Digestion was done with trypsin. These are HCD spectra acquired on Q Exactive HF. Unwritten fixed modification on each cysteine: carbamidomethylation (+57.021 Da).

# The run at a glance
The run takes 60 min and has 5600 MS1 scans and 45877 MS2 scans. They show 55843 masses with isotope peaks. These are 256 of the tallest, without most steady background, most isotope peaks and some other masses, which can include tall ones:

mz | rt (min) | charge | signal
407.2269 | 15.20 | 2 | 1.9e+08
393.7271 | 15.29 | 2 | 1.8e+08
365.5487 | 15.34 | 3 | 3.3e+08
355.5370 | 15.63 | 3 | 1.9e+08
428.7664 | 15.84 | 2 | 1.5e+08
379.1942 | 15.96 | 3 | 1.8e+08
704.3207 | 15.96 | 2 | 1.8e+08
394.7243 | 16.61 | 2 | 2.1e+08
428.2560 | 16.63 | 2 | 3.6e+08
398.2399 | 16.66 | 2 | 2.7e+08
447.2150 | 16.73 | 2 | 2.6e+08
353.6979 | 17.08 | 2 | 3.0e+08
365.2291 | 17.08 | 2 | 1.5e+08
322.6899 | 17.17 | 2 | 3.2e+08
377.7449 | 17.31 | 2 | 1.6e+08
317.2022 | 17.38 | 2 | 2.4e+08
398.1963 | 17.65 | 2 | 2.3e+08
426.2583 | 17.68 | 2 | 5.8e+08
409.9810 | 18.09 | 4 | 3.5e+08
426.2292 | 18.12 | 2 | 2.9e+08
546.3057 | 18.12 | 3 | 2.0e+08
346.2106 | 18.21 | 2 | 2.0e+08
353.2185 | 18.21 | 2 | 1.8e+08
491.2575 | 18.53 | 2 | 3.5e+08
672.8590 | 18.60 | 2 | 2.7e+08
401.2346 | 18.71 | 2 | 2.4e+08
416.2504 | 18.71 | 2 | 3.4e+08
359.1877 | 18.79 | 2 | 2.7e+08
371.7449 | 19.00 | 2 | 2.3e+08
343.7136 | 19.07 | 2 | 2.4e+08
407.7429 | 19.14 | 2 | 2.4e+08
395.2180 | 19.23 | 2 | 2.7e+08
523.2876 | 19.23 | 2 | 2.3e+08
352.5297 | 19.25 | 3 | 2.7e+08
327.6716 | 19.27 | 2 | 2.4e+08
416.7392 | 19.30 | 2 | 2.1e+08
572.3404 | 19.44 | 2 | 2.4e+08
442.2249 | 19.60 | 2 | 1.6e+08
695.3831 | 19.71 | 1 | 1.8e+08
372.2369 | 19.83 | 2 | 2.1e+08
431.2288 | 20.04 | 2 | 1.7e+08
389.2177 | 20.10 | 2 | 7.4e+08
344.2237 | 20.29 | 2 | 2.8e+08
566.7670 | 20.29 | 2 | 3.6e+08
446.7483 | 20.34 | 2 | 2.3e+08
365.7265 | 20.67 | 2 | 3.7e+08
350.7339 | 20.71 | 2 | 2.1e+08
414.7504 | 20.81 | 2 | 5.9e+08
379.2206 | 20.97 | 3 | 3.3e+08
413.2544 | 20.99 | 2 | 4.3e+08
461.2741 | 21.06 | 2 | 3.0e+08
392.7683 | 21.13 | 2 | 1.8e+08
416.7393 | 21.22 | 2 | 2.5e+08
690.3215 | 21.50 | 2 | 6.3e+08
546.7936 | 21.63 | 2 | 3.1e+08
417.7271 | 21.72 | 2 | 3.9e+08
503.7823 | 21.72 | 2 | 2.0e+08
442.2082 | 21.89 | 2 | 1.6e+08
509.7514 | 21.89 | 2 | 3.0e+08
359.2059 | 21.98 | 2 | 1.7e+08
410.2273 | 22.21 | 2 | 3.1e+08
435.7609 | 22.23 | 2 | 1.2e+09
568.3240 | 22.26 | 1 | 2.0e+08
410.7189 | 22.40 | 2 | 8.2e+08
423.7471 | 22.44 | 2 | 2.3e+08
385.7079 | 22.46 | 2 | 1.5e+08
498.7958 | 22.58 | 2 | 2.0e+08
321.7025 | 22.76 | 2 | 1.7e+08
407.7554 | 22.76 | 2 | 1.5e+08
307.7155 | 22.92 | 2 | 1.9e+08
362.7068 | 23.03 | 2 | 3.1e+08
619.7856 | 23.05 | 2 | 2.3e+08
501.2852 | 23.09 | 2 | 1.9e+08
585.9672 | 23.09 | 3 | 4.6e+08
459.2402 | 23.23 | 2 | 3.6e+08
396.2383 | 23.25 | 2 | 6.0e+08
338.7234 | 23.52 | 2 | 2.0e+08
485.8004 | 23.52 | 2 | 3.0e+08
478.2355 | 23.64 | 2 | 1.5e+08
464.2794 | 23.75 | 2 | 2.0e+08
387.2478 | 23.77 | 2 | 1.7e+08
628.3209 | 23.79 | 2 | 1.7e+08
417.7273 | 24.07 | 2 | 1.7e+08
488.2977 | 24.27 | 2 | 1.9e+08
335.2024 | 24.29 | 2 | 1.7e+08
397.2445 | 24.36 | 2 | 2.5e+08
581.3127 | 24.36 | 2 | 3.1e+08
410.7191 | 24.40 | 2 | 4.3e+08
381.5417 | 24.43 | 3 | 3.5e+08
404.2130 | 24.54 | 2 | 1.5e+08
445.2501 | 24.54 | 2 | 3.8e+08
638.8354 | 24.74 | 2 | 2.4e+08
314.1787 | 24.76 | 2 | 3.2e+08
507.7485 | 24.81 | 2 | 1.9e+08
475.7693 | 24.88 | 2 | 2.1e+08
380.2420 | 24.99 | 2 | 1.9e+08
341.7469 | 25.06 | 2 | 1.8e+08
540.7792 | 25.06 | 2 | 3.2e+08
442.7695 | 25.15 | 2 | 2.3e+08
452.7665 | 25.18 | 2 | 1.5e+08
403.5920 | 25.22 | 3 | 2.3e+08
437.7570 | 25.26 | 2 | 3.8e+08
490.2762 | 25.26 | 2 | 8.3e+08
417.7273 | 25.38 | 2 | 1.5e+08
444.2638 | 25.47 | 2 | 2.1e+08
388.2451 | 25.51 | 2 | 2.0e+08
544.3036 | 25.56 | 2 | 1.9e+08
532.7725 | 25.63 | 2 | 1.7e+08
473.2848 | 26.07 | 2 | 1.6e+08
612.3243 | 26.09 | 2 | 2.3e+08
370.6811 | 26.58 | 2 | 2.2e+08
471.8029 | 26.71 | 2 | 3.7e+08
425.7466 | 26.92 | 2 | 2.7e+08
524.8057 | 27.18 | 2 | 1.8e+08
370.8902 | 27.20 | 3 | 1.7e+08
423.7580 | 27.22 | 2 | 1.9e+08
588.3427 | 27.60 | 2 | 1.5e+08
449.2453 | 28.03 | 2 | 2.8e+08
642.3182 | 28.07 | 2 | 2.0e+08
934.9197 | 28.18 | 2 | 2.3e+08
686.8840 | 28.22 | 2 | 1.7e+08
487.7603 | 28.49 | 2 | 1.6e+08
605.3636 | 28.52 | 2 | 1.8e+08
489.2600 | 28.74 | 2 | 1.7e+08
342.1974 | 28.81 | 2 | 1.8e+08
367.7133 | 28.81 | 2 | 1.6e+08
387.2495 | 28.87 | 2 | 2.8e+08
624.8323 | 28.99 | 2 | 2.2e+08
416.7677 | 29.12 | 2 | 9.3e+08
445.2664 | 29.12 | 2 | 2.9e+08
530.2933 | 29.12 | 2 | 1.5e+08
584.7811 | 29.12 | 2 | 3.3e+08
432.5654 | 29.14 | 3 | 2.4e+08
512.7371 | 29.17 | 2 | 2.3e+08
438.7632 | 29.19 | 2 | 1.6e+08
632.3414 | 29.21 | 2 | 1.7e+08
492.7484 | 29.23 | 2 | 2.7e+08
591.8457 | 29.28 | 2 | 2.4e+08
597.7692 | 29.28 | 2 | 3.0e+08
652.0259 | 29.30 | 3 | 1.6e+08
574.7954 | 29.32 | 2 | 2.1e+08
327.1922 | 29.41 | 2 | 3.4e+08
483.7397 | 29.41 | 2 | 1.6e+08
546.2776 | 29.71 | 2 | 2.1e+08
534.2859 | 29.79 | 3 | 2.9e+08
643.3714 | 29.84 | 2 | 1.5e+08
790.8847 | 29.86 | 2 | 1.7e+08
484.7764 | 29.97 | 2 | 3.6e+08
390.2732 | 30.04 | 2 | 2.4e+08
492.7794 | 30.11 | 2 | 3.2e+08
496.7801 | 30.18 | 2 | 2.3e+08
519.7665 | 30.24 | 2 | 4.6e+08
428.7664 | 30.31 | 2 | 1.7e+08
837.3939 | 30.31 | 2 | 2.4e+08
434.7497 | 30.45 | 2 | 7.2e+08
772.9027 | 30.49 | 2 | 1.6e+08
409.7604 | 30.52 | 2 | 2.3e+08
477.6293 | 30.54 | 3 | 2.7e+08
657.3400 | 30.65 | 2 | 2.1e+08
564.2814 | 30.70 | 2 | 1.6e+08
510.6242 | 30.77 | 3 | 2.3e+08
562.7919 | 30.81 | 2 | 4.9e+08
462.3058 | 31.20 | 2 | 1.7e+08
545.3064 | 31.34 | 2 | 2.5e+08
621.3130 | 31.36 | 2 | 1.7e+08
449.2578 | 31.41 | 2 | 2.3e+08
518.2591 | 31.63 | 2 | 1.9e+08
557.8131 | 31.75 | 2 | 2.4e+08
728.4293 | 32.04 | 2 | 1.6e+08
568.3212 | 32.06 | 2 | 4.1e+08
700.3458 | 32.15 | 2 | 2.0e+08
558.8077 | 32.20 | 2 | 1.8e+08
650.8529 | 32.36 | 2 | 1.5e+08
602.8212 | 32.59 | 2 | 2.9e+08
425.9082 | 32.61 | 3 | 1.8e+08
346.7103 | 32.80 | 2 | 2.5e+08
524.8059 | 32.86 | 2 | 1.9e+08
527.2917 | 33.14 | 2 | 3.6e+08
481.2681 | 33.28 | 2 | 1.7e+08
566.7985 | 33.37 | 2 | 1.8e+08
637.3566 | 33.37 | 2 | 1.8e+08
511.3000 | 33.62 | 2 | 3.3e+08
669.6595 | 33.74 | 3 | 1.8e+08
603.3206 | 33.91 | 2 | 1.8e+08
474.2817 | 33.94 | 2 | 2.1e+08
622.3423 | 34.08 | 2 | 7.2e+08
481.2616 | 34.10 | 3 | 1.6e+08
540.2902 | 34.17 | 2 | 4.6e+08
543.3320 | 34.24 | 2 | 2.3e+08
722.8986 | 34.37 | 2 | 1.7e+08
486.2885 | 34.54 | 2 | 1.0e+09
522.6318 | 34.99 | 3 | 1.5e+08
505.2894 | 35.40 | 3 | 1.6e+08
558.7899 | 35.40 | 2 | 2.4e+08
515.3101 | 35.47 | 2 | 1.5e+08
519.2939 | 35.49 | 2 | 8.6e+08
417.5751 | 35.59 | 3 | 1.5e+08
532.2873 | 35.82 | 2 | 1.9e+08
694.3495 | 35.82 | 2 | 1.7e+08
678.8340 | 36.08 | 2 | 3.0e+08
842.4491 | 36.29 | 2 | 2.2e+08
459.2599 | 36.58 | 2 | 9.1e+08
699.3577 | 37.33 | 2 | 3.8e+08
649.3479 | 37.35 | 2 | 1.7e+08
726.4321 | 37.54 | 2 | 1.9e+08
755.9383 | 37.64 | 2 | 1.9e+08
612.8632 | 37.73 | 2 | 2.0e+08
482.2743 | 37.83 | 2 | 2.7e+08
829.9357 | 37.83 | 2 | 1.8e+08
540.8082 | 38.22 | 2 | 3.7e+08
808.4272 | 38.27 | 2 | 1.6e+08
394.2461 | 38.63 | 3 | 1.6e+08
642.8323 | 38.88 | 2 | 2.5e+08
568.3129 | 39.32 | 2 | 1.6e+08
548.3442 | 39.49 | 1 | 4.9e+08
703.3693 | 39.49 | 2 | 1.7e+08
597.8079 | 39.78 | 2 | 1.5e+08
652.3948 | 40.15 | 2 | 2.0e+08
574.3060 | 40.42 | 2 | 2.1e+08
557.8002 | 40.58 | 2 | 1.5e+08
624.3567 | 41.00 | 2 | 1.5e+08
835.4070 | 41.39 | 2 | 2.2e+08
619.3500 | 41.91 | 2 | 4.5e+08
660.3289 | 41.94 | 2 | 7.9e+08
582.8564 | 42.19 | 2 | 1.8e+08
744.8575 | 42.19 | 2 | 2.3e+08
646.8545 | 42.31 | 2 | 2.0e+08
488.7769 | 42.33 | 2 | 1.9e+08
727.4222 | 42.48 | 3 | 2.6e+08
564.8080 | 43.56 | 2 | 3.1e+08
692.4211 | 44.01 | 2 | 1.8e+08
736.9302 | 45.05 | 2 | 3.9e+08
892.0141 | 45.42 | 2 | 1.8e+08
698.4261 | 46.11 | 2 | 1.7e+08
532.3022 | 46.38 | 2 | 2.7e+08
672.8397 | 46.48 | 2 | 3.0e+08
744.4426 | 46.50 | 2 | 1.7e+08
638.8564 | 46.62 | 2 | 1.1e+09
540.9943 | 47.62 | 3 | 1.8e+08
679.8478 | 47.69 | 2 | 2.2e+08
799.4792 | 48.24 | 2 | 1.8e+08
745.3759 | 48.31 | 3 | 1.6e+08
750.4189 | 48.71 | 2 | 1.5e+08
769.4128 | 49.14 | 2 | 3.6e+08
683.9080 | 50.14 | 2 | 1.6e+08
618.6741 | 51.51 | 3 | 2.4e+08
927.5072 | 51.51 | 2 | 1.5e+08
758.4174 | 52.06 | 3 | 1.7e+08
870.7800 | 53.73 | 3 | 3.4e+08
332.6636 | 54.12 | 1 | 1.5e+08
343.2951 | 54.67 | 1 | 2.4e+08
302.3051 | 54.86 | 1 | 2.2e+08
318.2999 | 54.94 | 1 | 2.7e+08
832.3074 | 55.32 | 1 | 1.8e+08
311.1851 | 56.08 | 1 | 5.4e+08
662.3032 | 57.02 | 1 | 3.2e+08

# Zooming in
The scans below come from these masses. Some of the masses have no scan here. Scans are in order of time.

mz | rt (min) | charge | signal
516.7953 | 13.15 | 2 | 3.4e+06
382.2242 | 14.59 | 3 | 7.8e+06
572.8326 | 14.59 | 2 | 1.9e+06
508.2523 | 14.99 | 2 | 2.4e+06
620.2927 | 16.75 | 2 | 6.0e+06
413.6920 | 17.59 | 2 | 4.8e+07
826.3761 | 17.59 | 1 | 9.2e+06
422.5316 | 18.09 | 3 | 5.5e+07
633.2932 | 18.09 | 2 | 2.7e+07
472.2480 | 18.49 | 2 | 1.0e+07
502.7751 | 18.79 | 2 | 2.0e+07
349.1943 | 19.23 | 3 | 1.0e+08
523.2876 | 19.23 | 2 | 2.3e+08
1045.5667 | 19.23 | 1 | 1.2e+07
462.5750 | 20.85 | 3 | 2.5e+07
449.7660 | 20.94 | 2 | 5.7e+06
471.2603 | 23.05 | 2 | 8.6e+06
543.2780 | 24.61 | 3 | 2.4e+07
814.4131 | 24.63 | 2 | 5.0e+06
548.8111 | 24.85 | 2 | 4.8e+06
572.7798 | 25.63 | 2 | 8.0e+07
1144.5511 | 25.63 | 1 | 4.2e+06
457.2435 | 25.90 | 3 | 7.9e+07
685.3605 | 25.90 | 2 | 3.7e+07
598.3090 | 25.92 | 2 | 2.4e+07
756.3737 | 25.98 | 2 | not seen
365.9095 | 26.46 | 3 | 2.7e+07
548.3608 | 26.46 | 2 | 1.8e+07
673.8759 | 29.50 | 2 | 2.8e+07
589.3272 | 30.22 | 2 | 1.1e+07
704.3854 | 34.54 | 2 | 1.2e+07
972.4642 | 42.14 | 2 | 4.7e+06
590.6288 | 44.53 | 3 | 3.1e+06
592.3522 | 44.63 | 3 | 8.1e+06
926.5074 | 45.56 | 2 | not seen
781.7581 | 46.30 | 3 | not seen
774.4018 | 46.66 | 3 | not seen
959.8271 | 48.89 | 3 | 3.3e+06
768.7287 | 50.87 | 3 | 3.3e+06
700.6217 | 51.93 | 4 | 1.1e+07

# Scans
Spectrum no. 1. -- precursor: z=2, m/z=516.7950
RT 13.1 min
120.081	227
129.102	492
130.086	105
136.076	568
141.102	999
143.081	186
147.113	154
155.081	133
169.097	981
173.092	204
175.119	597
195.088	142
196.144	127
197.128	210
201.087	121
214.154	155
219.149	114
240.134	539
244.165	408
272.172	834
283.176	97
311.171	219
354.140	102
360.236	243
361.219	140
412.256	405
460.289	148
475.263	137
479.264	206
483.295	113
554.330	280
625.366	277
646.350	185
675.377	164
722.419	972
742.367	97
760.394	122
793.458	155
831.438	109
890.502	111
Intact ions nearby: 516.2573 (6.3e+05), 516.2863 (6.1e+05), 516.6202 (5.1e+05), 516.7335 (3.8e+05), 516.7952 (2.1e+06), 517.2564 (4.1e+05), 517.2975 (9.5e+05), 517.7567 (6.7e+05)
Call: AAPAPAAAPAPK, 0.99
Labelled peaks: y8 (722.419); b3 (240.134); y1-18 (129.102); y2 (244.165); y4 (412.256); y6 (554.330); y7 (625.366); b4 (311.171); b6 (479.264); b2 (143.081); y9 (793.458); y1 (147.113); y5 (483.295); y10 (890.502); y1-17 (130.086); a4 (283.176)

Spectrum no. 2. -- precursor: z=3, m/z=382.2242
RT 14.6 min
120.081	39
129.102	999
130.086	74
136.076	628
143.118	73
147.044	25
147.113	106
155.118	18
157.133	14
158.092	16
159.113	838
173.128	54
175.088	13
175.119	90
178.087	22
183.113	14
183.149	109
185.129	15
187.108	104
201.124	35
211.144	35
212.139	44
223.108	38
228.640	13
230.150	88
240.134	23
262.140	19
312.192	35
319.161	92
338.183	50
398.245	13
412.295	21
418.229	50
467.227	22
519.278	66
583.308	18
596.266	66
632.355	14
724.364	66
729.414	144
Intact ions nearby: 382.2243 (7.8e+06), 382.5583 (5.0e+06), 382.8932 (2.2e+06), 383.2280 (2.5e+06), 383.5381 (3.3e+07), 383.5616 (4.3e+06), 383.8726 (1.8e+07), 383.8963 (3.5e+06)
Call: SVTKPITVGDK, 0.99
Labelled peaks: y1-18 (129.102); a2 (159.113); y7 (729.414); y1 (147.113); b2 (187.108); y3 (319.161); y1-17 (130.086); y5 (519.278); y4 (418.229); internal PIT (312.192); y2 (262.140); internal PITVGD (583.308); y6 (632.355)

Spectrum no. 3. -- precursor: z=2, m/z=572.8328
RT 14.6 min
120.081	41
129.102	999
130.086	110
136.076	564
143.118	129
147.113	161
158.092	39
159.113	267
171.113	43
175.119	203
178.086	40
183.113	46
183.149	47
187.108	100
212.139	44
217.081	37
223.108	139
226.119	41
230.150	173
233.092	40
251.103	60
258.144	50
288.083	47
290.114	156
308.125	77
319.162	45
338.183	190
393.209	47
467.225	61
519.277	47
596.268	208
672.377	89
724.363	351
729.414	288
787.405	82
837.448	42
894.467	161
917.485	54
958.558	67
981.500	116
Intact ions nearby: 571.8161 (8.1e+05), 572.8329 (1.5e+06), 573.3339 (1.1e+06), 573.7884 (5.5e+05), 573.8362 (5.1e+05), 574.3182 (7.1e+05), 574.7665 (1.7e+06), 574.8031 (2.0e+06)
Same neutral mass as scan 2, in a different charge state and at about the same time. Recurring here: scan 2's b2, y1, y3, y5 and y7.
Call: SVTKPITVGDK, 0.99
Labelled peaks: y1-18 (129.102); y7 (729.414); a2 (159.113); y1 (147.113); y1-17 (130.086); b2 (187.108); y9 (958.558); y5 (519.277); y3 (319.162)

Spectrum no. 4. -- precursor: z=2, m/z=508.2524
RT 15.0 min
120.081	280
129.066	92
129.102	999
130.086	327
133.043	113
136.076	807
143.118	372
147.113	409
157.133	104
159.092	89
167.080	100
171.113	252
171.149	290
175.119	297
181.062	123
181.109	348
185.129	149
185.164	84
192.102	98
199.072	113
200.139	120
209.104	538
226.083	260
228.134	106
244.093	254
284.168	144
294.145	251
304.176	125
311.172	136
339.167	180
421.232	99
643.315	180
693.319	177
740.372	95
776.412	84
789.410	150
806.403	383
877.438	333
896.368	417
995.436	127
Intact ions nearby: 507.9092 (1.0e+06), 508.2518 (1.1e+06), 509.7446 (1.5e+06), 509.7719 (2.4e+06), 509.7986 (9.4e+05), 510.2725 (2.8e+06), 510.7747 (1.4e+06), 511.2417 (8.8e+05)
Call: HAIMICNR isolated at M+1, 0.99
Labelled peaks: b2 (209.104); y6 (806.403); a2 (181.109); y7 (877.438); y1 (175.119); y5 (693.319); b3-18 (304.176); imm C(cam) (133.043)

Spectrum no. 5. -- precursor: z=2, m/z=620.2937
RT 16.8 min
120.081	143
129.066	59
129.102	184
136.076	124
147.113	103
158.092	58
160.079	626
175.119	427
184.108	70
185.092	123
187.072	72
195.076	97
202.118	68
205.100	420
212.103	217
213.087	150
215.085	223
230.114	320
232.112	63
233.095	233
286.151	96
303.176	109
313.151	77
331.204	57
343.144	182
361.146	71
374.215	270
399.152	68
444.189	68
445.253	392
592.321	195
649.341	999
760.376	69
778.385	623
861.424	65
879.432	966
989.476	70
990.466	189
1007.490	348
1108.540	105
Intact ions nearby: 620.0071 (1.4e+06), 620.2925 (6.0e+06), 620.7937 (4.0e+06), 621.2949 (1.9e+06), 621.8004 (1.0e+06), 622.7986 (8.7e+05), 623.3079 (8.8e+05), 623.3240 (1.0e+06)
Call: MTQTEGFAAQR, 0.99
Labelled peaks: y6 (649.341); y8 (879.432); y7 (778.385); y1 (175.119); a2 (205.100); y4 (445.253); y9 (1007.490); internal TQ (230.114); y3 (374.215); b2 (233.095); b2-18 (215.085); internal TQ-18 (212.103); y5 (592.321); y9-17 (990.466); b3-18 (343.144); imm F (120.081); y2 (303.176); y10 (1108.540); y2-17 (286.151); internal EG (187.072); y9-18 (989.476); y7-18 (760.376); b4-18 (444.189); internal TQ-28 (202.118); y8-18 (861.424); y1-17 (158.092)

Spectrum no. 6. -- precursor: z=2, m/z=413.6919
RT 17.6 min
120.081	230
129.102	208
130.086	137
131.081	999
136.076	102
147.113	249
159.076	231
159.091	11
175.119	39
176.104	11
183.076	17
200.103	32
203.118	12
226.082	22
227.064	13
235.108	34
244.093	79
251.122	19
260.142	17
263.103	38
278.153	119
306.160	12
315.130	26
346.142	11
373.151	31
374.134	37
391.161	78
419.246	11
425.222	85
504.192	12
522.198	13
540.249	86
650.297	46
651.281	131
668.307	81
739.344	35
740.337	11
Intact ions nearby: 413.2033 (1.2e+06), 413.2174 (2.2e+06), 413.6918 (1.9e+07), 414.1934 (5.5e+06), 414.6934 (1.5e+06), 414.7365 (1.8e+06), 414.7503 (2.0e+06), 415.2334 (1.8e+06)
Call: SAQDFMK, 0.99
Labelled peaks: a2 (131.081); y1 (147.113); b2 (159.076); imm F (120.081); y1-18 (129.102); y1-17 (130.086); y5-17 (651.281); y2 (278.153); y4 (540.249); y3 (425.222); y5 (668.307); internal QD (244.093); internal QDF (391.161); y5-18 (650.297); internal DF (263.103); y6 (739.344); internal DF-28 (235.108); internal AQ (200.103); internal AQD (315.130); y2-18 (260.142); internal QDFM (522.198)

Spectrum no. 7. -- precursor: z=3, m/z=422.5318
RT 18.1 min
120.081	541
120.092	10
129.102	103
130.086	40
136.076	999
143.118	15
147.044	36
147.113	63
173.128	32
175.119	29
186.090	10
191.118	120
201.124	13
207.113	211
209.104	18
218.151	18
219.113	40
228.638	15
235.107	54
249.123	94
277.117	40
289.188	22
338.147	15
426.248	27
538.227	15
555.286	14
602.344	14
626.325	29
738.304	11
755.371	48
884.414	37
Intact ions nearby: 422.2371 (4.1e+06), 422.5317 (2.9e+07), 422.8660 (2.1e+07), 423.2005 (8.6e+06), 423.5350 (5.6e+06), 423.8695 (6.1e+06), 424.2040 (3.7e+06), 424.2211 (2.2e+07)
Call: YAFEEAEHAAK, 0.99
Labelled peaks: imm Y (136.076); imm F (120.081); a2 (207.113); internal AF-28 (191.118); y1-18 (129.102); internal FE-28 (249.123); y1 (147.113); b2 (235.107); y7 (755.371); y1-17 (130.086); internal AF (219.113); internal FE (277.117); y8 (884.414); y6 (626.325); y4 (426.248); y3 (289.188); internal HA (209.104); y2 (218.151); internal AEH (338.147); y5 (555.286); y2-17 (201.124)

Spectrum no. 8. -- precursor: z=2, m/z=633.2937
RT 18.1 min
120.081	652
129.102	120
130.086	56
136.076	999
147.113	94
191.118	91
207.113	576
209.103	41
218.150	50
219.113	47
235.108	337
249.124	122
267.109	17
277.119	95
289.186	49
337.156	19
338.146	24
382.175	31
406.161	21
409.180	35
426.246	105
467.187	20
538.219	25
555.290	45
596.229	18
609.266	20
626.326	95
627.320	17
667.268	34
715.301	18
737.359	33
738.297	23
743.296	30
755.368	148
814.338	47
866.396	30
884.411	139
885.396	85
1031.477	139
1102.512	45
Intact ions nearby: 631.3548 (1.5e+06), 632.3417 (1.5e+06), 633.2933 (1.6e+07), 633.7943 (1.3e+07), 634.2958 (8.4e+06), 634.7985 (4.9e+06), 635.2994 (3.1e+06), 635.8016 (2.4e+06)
Same neutral mass as scan 7, at another charge and at about the same time. The peaks in common include scan 7's y1, y2, y3, y4, y5, y6, y7 and y8.
Call: YAFEEAEHAAK, 0.99
Labelled peaks: imm Y (136.076); imm F (120.081); a2 (207.113); b2 (235.108); y7 (755.368); y8 (884.411); y9 (1031.477); internal FE-28 (249.124); y1-18 (129.102); y4 (426.246); internal FE (277.119); y6 (626.326); y1 (147.113); internal AF-28 (191.118); y1-17 (130.086); y2 (218.150); y3 (289.186); internal AF (219.113); y10 (1102.512); y5 (555.290); internal HA (209.103); internal AEHA (409.180); y7-18 (737.359); b3 (382.175); y8-18 (866.396); internal AEH (338.146); internal FEE (406.161); internal EAEH (467.187); internal EH (267.109)

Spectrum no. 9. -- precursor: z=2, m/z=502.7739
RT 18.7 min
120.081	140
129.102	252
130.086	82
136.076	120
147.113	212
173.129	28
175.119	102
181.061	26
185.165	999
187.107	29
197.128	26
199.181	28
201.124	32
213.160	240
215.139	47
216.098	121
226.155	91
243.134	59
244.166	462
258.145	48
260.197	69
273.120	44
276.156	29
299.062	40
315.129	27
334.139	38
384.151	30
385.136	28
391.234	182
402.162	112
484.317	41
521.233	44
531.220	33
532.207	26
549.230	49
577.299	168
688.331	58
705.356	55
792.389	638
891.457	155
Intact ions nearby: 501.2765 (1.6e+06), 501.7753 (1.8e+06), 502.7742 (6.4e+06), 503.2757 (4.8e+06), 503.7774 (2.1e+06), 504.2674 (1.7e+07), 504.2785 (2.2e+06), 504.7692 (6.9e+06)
Call: IVSQGEFPK, 0.99
Labelled peaks: a2 (185.165); y7 (792.389); y2 (244.166); y1-18 (129.102); b2 (213.160); y1 (147.113); y3 (391.234); y5 (577.299); y8 (891.457); imm F (120.081); internal SQ (216.098); internal SQGE (402.162); y2-18 (226.155); y1-17 (130.086); y6-17 (688.331); y6 (705.356); internal SQG (273.120); internal GEF (334.139); internal VS (187.107); internal QGE (315.129)

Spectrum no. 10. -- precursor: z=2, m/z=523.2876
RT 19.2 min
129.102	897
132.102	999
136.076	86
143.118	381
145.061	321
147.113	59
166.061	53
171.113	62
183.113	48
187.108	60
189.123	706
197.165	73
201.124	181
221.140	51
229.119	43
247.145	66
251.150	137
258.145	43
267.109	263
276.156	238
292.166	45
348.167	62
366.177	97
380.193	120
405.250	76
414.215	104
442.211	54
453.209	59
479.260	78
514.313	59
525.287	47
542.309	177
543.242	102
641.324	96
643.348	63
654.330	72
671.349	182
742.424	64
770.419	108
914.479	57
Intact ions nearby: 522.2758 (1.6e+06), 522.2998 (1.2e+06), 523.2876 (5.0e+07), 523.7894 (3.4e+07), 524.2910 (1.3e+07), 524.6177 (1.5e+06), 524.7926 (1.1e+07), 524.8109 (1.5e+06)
Call: KYIHEVSGL, 0.99
Labelled peaks: y1 (132.102); y2 (189.123); internal SG (145.061); internal HE (267.109); y3 (276.156); b5 (671.349); internal EV-28 (201.124); b4 (542.309); internal IH (251.150); internal IHE (380.193); b6 (770.419); internal YIH (414.215); internal HEV (366.177); y6 (641.324); imm Y (136.076); internal IHEV (479.260); b3 (405.250); b5-17 (654.330); a6 (742.424); internal HEV-18 (348.167); y2-18 (171.113); internal VS (187.108); internal HEVS (453.209); a4 (514.313); b8 (914.479); b4-17 (525.287); b2 (292.166); y3-18 (258.145); internal EV (229.119)

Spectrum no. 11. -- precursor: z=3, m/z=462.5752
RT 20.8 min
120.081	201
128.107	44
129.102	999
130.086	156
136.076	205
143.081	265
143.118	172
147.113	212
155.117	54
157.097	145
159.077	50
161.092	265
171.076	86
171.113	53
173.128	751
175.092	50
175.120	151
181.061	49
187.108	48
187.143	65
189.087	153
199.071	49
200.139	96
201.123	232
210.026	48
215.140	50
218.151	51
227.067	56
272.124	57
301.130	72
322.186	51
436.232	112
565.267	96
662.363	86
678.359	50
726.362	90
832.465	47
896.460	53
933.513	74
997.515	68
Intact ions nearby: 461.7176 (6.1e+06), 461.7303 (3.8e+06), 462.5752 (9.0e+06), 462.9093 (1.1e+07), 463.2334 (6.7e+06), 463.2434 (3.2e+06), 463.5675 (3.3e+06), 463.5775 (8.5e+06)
Call: STTVTGIEM(+15.99)FRK, 0.90
Labelled peaks: y1-18 (129.102); a2 (161.092); y1 (147.113); imm F (120.081); y1-17 (130.086); b2 (189.087); y5 (726.362); y5-64 (662.363); b2-18 (171.076); y8-64 (933.513); y8 (997.515); b3-18 (272.124); y7 (896.460); y7-64 (832.465)

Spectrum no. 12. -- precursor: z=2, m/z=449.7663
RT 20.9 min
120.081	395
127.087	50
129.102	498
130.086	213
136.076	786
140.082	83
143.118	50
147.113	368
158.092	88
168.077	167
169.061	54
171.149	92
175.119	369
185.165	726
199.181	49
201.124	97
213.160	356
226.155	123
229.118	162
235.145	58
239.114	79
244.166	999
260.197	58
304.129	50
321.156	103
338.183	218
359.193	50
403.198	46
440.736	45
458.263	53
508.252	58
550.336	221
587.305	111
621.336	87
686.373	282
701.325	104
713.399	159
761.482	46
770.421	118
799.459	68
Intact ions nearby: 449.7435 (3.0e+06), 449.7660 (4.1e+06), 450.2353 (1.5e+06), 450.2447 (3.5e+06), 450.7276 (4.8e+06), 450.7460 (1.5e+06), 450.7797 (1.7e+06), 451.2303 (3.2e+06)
Call: VLVEVDPK, 0.99
Labelled peaks: y2 (244.166); a2 (185.165); y1-18 (129.102); y1 (147.113); b2 (213.160); y6 (686.373); y1-17 (130.086); internal VE (229.118); y2-18 (226.155); y5 (587.305); internal VE-28 (201.124); y7 (799.459); y4 (458.263); y3 (359.193)

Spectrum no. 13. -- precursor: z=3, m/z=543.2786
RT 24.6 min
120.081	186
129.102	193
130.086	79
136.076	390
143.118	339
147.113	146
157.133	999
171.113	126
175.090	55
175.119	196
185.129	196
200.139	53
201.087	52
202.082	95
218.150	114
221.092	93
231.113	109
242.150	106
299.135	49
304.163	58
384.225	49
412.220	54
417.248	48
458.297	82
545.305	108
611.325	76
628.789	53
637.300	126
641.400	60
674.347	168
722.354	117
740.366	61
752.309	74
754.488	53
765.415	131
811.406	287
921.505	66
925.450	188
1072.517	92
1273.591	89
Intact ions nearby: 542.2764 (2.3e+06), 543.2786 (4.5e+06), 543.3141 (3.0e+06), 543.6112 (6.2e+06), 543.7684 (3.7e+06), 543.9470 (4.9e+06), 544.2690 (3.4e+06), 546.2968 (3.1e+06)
Call: AIGISNFNHEQIER, 0.99
Labelled peaks: a2 (157.133); internal IG-28 (143.118); y6 (811.406); b2 (185.129); y1 (175.119); y7 (925.450); imm F (120.081); y5 (674.347); internal IG (171.113); y10(2+) (637.300); y12(2+) (722.354); y4 (545.305); b3 (242.150); internal SN (202.082); y8 (1072.517); y10 (1273.591); y2 (304.163); y10-17(2+) (628.789); y3 (417.248)

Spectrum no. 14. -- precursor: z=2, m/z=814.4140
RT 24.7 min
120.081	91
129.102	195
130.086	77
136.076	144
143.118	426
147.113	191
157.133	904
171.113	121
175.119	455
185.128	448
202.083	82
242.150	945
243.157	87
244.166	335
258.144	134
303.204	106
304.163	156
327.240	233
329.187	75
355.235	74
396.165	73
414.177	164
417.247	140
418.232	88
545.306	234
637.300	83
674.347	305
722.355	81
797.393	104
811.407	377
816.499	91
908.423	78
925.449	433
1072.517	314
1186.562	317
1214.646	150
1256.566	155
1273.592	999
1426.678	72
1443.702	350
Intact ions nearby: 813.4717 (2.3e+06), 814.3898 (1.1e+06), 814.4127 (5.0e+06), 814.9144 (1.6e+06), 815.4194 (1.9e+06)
The same neutral mass as scan 13, at another charge and at about the same time. Recurring here: that scan's y4, y5, y6, y7, y8, y10, y10(2+) and y12(2+).
Call: AIGISNFNHEQIER, 0.99
Labelled peaks: y10 (1273.592); b3 (242.150); a2 (157.133); y1 (175.119); b2 (185.128); y7 (925.449); internal IG-28 (143.118); y6 (811.407); y12 (1443.702); y9 (1186.562); y8 (1072.517); y5 (674.347); y4 (545.306); a4 (327.240); y2 (304.163); y10-17 (1256.566); y3 (417.247); internal GIS (258.144); internal IG (171.113); imm F (120.081); y10(2+) (637.300); internal SN (202.083); y12(2+) (722.355); y7-17 (908.423); b4 (355.235); y12-17 (1426.678)

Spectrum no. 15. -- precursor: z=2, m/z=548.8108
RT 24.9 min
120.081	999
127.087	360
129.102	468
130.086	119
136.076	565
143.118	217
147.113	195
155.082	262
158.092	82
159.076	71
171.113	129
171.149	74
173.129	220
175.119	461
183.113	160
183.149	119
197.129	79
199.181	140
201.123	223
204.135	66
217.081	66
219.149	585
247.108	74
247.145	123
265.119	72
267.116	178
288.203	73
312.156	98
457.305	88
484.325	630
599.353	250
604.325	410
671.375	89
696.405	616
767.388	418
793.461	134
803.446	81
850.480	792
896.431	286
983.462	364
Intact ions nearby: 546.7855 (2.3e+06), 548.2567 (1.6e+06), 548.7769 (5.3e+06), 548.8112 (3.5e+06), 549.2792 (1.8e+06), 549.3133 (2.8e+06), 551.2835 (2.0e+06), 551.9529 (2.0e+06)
Call: FVGPPPEVVR, 0.99
Labelled peaks: imm F (120.081); y8 (850.480); y6 (696.405); a2 (219.149); y1 (175.119); y5 (599.353); y7 (793.461); b2 (247.145); y1-17 (158.092)

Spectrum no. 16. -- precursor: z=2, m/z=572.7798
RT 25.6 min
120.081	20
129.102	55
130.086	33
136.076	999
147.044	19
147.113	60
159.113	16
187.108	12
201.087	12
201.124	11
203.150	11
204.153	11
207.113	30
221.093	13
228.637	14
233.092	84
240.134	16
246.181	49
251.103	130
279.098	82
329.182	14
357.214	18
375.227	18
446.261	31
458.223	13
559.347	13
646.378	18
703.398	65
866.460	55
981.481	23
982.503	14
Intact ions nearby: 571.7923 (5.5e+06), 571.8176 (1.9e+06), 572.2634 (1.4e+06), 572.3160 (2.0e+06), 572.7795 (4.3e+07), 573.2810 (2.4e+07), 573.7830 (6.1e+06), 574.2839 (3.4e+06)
Call: YDYGSLAEVK, 0.99
Labelled peaks: imm Y (136.076); a2 (251.103); b2 (279.098); y7 (703.398); y1 (147.113); y8 (866.460); y1-18 (129.102); y2 (246.181); y1-17 (130.086); y4 (446.261); y9 (981.481); y6 (646.378); y3-18 (357.214); y3 (375.227); internal GSLA (329.182); internal YG (221.093); y5 (559.347); internal AE (201.087); internal SL (201.124)

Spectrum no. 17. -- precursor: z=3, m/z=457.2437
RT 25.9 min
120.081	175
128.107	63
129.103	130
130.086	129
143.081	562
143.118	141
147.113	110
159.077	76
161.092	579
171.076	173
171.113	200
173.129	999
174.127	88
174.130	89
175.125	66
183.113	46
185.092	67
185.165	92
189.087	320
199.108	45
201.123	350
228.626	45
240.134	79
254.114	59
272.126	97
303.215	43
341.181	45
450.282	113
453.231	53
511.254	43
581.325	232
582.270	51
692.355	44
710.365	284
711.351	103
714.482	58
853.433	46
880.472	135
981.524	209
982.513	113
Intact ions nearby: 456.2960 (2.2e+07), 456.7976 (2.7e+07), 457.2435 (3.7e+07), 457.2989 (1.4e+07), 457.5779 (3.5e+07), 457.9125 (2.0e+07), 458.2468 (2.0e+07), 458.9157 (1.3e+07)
Compared with scan 11, the neutral mass is about 15.99 Da lighter. The peaks in common include that scan's b2 and y1. Moved by the same mass: scan 11's y5 to 710.365, y7 to 880.472, y8 to 981.524.
Call: STTVTGIEMFRK, 0.99
Labelled peaks: internal TV-28 (173.129); a2 (161.092); internal TV (201.123); b2 (189.087); y5 (710.365); y4 (581.325); y8 (981.524); internal GI (171.113); imm F (120.081); b2-18 (171.076); internal GI-28 (143.118); y7 (880.472); y1-18 (129.103); y1-17 (130.086); y3 (450.282); y1 (147.113); b3-18 (272.126); internal TV-28 M+1 (174.130); internal TG (159.077); internal TV-18 (183.113); y5-18 (692.355); y2 (303.215)

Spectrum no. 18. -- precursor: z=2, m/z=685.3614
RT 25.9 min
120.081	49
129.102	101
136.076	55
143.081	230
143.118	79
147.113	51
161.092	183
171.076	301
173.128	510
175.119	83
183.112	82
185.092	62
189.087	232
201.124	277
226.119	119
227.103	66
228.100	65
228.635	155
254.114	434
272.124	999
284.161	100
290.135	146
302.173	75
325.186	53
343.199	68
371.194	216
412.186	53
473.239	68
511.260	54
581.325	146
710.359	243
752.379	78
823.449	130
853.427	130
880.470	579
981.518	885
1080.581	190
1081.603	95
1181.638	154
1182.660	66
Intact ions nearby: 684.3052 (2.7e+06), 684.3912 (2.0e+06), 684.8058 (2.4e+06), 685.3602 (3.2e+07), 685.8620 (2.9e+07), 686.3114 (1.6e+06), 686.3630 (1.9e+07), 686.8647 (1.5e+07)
The same neutral mass as scan 17, in a different charge state and at about the same time. The peaks in common include that scan's b2, y1, y4, y5, y7 and y8.
Call: STTVTGIEMFRK, 0.99
Labelled peaks: b3-18 (272.124); y8 (981.518); y7 (880.470); internal TV-28 (173.128); b2-18 (171.076); internal TV (201.124); y5 (710.359); b2 (189.087); b4-18 (371.194); y9 (1080.581); a2 (161.092); y10 (1181.638); b3 (290.135); y4 (581.325); y6 (823.449); y1-18 (129.102); internal TTV-18 (284.161); internal TV-18 (183.112); internal TTV (302.173); y1 (147.113); imm F (120.081)

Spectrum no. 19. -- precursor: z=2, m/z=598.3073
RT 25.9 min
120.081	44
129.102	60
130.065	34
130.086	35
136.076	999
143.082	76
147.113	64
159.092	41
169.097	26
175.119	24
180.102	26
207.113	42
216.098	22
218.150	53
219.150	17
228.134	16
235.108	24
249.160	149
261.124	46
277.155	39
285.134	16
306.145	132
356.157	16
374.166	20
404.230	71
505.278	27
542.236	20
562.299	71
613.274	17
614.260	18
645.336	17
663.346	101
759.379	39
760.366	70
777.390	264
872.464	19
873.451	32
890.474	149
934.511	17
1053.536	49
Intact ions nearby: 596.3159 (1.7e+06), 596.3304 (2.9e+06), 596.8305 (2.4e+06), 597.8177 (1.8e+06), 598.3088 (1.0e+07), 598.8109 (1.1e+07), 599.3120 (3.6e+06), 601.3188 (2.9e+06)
Call: AAYLNTGTWAK, 0.99
Labelled peaks: imm Y (136.076); y7 (777.390); y8 (890.474); internal YL-28 (249.160); b3 (306.145); y6 (663.346); b2 (143.082); y5 (562.299); y3 (404.230); y7-17 (760.366); y1 (147.113); y1-18 (129.102); y2 (218.150); y9 (1053.536); internal AY-28 (207.113); imm W (159.092); y7-18 (759.379); internal YL (277.155); y1-17 (130.086); y8-17 (873.451); y4 (505.278); internal AY (235.108); internal NT (216.098); internal NTGT (374.166); y8-18 (872.464); y6-18 (645.336); internal LN (228.134)

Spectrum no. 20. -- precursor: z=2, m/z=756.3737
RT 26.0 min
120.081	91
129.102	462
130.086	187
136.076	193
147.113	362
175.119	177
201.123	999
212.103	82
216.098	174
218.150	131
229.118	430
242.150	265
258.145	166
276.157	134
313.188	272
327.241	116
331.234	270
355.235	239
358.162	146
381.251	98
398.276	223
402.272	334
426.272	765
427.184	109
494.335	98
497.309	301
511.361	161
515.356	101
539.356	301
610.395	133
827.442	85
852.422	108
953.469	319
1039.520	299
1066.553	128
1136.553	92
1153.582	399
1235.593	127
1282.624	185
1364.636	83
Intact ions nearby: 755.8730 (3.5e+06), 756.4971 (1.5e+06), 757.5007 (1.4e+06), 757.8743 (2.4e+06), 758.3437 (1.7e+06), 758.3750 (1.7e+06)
Call: DLESLTQRYEEK isolated at M+1, 0.99
Labelled peaks: a2 (201.123); y1-18 (129.102); b2 (229.118); y9 (1153.582); y1 (147.113); y7 (953.469); imm Y (136.076); y1-17 (130.086); y10 (1282.624); y2-18 (258.145); b3 (358.162); y2 (276.157); y8 (1066.553); b10 (1235.593); b4-18 (427.184); y6 (852.422); y9-17 (1136.553); b11 (1364.636)

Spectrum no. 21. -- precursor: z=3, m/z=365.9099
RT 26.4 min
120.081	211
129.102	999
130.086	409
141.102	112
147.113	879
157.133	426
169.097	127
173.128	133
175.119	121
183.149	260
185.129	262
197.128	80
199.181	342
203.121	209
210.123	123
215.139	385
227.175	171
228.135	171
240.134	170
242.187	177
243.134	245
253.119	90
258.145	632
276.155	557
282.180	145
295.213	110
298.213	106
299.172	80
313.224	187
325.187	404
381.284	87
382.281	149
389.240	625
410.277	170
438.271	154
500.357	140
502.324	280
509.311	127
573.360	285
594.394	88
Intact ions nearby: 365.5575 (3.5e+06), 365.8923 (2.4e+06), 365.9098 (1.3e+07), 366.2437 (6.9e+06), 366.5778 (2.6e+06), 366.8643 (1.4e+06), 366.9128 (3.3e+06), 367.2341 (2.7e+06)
Call: LKAPIAIIEK, 0.99
Labelled peaks: y1-18 (129.102); y1 (147.113); y2-18 (258.145); y3 (389.240); y2 (276.155); internal IA-28 (157.133); y1-17 (130.086); internal IE-28 (215.139); internal II-28 (199.181); y5 (573.360); y4 (502.324); internal IA (185.129); internal IE (243.134); b3 (313.224); b2 (242.187); internal II (227.175); b4 (410.277); a4 (382.281); internal API (282.180); internal AP (169.097); internal AP-28 (141.102); b3-18 (295.213); internal IAI (298.213); b6 (594.394); b4-17(2+) (197.128)

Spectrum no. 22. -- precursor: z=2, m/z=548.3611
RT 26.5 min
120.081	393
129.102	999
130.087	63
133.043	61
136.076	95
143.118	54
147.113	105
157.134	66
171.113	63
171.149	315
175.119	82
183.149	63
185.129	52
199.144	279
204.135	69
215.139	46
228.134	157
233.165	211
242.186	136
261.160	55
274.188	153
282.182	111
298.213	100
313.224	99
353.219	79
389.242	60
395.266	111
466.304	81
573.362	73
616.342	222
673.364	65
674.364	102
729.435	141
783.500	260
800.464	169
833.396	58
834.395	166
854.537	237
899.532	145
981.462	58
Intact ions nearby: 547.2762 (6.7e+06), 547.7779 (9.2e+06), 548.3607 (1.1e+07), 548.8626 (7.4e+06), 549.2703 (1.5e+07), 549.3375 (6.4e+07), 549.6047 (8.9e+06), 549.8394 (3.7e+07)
The same neutral mass as scan 21, in a different charge state and at about the same time. Recurring here: scan 21's b2, b3, y1, y3 and y5.
Call: LKAPIAIIEK, 0.99
Labelled peaks: y1-18 (129.102); y7 (783.500); y8 (854.537); b2 (242.186); y1 (147.113); b3 (313.224); b9-18(2+) (466.304); y5 (573.362); y1-17 (130.087); y3 (389.242)

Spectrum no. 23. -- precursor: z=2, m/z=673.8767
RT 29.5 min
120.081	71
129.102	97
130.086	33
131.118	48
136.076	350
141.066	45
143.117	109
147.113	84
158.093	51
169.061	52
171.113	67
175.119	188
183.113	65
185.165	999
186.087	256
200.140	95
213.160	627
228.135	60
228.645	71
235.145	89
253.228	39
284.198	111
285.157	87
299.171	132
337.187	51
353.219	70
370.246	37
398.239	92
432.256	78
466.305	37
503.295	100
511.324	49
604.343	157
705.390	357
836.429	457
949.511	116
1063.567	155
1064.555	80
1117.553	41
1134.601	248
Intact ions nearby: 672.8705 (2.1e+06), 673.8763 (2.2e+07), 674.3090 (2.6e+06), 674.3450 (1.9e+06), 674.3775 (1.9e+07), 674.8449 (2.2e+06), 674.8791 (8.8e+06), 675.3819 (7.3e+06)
Call: LVANLMTTAGVTR, 0.99
Labelled peaks: a2 (185.165); b2 (213.160); y8 (836.429); y7 (705.390); internal AN (186.087); y11 (1134.601); y1 (175.119); y6 (604.343); y10 (1063.567); internal ANL (299.171); y9 (949.511); b3 (284.198); internal VA-28 (143.117); y5 (503.295); internal NL-28 (200.140); b4 (398.239); internal VAN (285.157); y4 (432.256); internal VA (171.113); internal NL (228.135); y1-17 (158.093); b5 (511.324); y11-17 (1117.553); a4 (370.246)

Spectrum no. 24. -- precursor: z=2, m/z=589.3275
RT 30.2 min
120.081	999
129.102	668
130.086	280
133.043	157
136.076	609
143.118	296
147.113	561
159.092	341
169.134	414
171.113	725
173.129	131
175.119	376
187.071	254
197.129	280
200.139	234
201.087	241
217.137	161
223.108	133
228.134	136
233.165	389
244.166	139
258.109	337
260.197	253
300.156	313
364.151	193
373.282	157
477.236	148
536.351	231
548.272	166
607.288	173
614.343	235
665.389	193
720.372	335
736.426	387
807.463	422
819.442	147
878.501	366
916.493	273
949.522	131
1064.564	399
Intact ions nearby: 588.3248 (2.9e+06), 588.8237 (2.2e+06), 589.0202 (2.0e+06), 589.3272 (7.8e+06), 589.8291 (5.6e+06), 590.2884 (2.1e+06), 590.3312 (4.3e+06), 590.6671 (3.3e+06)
Call: LGEAAAEYLIK, 0.99
Labelled peaks: b2 (171.113); y1-18 (129.102); imm Y (136.076); y1 (147.113); y7 (807.463); y10 (1064.564); y6 (736.426); y8 (878.501); internal GEA (258.109); b3 (300.156); a2 (143.118); y1-17 (130.086); internal GE (187.071); y2 (260.197); internal EA (201.087); internal AEY (364.151); y5 (665.389); y3 (373.282); internal AEYL (477.236)

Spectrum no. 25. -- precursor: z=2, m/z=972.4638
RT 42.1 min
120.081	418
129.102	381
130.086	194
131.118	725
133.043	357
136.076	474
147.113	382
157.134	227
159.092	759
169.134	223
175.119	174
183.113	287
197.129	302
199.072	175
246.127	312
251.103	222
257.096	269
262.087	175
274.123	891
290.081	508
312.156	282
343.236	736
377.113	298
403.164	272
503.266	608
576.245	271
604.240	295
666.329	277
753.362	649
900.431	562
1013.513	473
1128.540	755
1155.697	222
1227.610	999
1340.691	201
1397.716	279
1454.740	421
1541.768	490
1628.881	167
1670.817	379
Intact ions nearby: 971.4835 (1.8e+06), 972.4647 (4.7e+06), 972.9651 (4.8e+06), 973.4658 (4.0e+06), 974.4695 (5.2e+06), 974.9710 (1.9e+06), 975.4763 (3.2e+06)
Call: ICESGGIVDLFSYCPVK, 0.99
Labelled peaks: y10 (1227.610); b2 (274.123); y9 (1128.540); y3 (343.236); y6 (753.362); y4 (503.266); y7 (900.431); internal CE (290.081); y14 (1541.768); imm Y (136.076); y8 (1013.513); y13 (1454.740); imm F (120.081); y1 (147.113); y1-18 (129.102); y15 (1670.817); imm C(cam) (133.043); a2 (246.127); internal PV (197.129); internal CES (377.113); b6 (604.240); y12 (1397.716); y5 (666.329); b3 (403.164); a6 (576.245); internal PV-28 (169.134); internal SY (251.103); y11 (1340.691); y1-17 (130.086); internal CE-28 (262.087)

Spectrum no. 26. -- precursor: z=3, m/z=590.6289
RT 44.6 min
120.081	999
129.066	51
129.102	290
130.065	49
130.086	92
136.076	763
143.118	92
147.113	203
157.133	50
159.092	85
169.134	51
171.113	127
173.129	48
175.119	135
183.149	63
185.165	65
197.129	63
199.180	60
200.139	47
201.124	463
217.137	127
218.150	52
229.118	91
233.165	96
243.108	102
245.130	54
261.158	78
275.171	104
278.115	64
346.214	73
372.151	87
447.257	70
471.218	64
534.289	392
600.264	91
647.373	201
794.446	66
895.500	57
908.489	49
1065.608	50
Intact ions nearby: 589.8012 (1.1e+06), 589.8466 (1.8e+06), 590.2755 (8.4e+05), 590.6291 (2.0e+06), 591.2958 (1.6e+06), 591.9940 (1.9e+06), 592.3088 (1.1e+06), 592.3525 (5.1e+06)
Call: DINQEVYNFLSTAGAK, 0.99
Labelled peaks: imm F (120.081); imm Y (136.076); a2 (201.124); y6 (534.289); y1-18 (129.102); y1 (147.113); y7 (647.373); y3 (275.171); internal NQ (243.108); internal FL-28 (233.165); y1-17 (130.086); b2 (229.118); b5 (600.264); internal NQE (372.151); internal FL (261.158); y5 (447.257); y8 (794.446); b4 (471.218); internal YN (278.115); y2 (218.150); internal AG (129.066); y9 (908.489); y2-18 (200.139)

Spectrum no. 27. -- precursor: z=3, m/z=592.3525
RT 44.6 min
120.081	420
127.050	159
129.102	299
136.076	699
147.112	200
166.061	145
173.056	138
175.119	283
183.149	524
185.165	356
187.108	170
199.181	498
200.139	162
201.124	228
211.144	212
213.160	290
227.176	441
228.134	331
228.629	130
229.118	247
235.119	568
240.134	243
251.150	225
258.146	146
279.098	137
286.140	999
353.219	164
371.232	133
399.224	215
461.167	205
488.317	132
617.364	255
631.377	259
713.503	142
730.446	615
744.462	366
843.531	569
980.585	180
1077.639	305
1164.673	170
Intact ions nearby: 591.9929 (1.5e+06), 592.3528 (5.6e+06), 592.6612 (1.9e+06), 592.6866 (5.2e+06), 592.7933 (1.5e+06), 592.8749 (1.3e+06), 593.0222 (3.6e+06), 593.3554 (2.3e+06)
Call: GDLLLVSPHLIELVTR, 0.99
Labelled peaks: b3 (286.140); y6 (730.446); y7 (843.531); y9 (1077.639); y1 (175.119); y5 (617.364); b4 (399.224); y8 (980.585); y10 (1164.673); a3 (258.146); b2 (173.056); a4 (371.232); y4 (488.317)

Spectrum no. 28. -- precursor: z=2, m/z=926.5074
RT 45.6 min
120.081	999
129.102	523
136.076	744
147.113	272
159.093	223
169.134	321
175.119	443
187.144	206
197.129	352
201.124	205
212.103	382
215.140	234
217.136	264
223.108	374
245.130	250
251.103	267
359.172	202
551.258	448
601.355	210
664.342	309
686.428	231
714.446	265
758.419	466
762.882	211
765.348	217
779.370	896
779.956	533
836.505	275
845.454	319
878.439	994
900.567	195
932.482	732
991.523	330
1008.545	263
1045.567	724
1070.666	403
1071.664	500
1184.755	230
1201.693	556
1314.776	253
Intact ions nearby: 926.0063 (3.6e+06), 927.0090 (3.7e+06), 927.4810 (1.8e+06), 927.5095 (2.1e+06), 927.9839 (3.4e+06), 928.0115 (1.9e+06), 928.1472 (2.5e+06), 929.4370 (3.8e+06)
Call: SYASGMAIGLTIGQQLLK isolated at M+1, 0.75
Labelled peaks: imm Y (136.076); y1-18 (129.102); y10 M+1 (1071.664); y10 (1070.666); a2 (223.108); y1 (147.113); b2 (251.103); y6 (686.428); y8 (900.567)

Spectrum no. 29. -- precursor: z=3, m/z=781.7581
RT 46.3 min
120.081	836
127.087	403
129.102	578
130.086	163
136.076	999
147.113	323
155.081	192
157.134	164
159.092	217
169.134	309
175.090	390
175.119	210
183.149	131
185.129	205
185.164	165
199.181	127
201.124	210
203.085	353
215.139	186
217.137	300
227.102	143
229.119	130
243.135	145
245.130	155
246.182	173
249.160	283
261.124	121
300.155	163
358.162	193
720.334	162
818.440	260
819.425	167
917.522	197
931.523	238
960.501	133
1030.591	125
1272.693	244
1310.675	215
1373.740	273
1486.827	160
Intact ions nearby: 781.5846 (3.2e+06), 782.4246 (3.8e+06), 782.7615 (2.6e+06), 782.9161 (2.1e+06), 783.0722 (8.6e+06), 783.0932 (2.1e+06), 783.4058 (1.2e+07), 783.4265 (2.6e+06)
Call: AMLEDIAILTGGQVISEELGRK, 0.90
Labelled peaks: y1-18 (129.102); a2 (175.090); b2 (203.085); y1 (147.113); y13 (1373.740); y7 (818.440); y12 (1272.693); y8 (931.523); internal LED (358.162); internal DIA (300.155); y1-17 (130.086); y14 (1486.827); y9 (1030.591)

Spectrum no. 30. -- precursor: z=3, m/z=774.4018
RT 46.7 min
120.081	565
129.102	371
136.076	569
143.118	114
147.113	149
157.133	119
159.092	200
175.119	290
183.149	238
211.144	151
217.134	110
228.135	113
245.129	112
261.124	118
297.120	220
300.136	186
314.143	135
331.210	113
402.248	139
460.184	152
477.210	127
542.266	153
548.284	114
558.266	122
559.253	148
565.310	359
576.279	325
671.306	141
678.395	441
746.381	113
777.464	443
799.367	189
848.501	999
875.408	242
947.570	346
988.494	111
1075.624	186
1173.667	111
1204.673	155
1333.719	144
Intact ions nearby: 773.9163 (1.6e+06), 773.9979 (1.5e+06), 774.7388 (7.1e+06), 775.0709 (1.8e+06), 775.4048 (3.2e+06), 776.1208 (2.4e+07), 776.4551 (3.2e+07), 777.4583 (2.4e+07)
Call: QGQYVPMAIEEQVAVIYAGVR, 0.99
Labelled peaks: y8 (848.501); imm Y (136.076); y7 (777.464); y6 (678.395); y5 (565.310); y9 (947.570); b5 (576.279); y1 (175.119); b8 (875.408); b3-17 (297.120); y10 (1075.624); internal PMA (300.136); y11 (1204.673); internal PMAIE (542.266); b4-17 (460.184); b5-17 (559.253); y12 (1333.719); internal PMAIEE (671.306); y4 (402.248); b3 (314.143); b4 (477.210); b5-18 (558.266); y5-17 (548.284); internal QV (228.135); y3 (331.210); b9 (988.494)

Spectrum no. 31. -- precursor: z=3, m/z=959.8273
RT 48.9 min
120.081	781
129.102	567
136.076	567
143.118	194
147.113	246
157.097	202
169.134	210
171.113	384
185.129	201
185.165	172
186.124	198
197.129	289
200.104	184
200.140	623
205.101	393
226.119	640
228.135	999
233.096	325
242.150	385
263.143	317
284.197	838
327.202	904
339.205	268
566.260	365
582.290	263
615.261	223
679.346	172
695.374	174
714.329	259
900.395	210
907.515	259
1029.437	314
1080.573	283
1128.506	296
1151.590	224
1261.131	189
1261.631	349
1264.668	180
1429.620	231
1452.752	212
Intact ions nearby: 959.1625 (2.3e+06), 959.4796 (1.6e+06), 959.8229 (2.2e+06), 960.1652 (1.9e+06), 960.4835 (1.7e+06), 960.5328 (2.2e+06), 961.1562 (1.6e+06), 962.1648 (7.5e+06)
Call: LGLAPQIQDLLGKVDFTEEEISNMSK isolated at M+2, 0.45; else LGLAPQ(+0.98)IQDLLGKVDFTEEEISNMSK isolated at M+1, 0.25; else LGLAPQIQ(+0.98)DLLGKVDFTEEEISNMSK isolated at M+1, 0.20
Labelled peaks (top candidate): b3 (284.197); imm F (120.081); y1-18 (129.102); internal GLA (242.150); b2 (171.113); y5 (566.260); y22(2+) M+1 (1261.631); internal PQI (339.205); internal PQIQD (582.290); y1 (147.113); y12 (1429.620); a2 (143.118); y22(2+) (1261.131); internal PQIQDL (695.374); y6 (679.346)

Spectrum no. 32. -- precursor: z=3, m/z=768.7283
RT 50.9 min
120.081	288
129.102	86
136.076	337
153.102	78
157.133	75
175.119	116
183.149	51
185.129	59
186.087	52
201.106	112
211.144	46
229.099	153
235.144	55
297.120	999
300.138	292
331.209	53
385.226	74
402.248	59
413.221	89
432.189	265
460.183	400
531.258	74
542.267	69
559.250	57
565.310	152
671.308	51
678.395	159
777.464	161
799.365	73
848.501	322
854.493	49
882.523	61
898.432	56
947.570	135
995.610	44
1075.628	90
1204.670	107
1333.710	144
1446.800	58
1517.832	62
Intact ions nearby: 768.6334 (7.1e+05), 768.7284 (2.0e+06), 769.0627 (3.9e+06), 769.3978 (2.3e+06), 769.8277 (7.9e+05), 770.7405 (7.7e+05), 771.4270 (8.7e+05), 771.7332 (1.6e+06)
Against scan 30, this peptide measures about 17.02 Da lighter. The peaks in common include that scan's y5, y6, y7, y8, y9, y10, y11 and y12. Shifted by that mass: scan 30's b3 to 297.120, b4 to 460.183, b5 to 559.250.
Call: (-17.03)-QGQYVPMAIEEQVAVIYAGVR, 0.99
Labelled peaks: b3 (297.120); b4 (460.183); imm Y (136.076); y8 (848.501); internal PMA (300.138); a4 (432.189); y7 (777.464); y6 (678.395); internal PM (229.099); y5 (565.310); y12 (1333.710); y9 (947.570); y1 (175.119); internal PM-28 (201.106); y11 (1204.670); y10 (1075.628); internal PMAI (413.221); internal AI-28 (157.133); a5 (531.258); internal PMAIE (542.267); y14 (1517.832); y4 (402.248); internal AI (185.129); y13 (1446.800); b5 (559.250); y3 (331.209); internal GQ (186.087); internal PMAIEE (671.308)

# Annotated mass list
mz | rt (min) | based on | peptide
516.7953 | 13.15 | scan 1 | AAPAPAAAPAPK
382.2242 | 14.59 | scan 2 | SVTKPITVGDK
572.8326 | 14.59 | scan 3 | SVTKPITVGDK
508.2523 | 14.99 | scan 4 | HAIMICNR isolated at M+1
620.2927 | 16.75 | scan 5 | MTQTEGFAAQR
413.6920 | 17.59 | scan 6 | SAQDFMK
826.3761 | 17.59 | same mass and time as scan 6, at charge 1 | SAQDFMK
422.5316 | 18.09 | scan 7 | YAFEEAEHAAK
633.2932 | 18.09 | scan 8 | YAFEEAEHAAK
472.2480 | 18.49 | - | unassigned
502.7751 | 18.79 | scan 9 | IVSQGEFPK
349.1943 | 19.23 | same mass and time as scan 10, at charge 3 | KYIHEVSGL
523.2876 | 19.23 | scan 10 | KYIHEVSGL
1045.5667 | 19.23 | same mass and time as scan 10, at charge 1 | KYIHEVSGL
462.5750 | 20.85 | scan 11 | STTVTGIEM(+15.99)FRK
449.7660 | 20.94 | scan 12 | VLVEVDPK
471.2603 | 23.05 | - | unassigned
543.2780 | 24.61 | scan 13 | AIGISNFNHEQIER
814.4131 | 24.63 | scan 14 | AIGISNFNHEQIER
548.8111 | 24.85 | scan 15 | FVGPPPEVVR
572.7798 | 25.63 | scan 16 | YDYGSLAEVK
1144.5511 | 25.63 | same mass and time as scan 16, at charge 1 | YDYGSLAEVK
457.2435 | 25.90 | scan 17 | STTVTGIEMFRK
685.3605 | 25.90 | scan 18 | STTVTGIEMFRK
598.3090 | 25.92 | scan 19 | AAYLNTGTWAK
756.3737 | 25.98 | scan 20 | DLESLTQRYEEK isolated at M+1
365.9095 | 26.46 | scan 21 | LKAPIAIIEK
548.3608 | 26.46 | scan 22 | LKAPIAIIEK
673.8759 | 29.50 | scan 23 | LVANLMTTAGVTR
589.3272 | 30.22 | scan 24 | LGEAAAEYLIK
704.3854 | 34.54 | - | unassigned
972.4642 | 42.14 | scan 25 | ICESGGIVDLFSYCPVK
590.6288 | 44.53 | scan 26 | DINQEVYNFLSTAGAK
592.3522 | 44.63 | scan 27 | GDLLLVSPHLIELVTR
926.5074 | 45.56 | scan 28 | SYASGMAIGLTIGQQLLK isolated at M+1 (uncertain)
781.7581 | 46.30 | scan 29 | AMLEDIAILTGGQVISEELGRK
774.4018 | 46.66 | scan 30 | QGQYVPMAIEEQVAVIYAGVR
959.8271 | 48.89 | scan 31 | LGLAPQIQDLLGKVDFTEEEISNMSK isolated at M+2 (uncertain)
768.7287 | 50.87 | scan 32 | (-17.03)-QGQYVPMAIEEQVAVIYAGVR
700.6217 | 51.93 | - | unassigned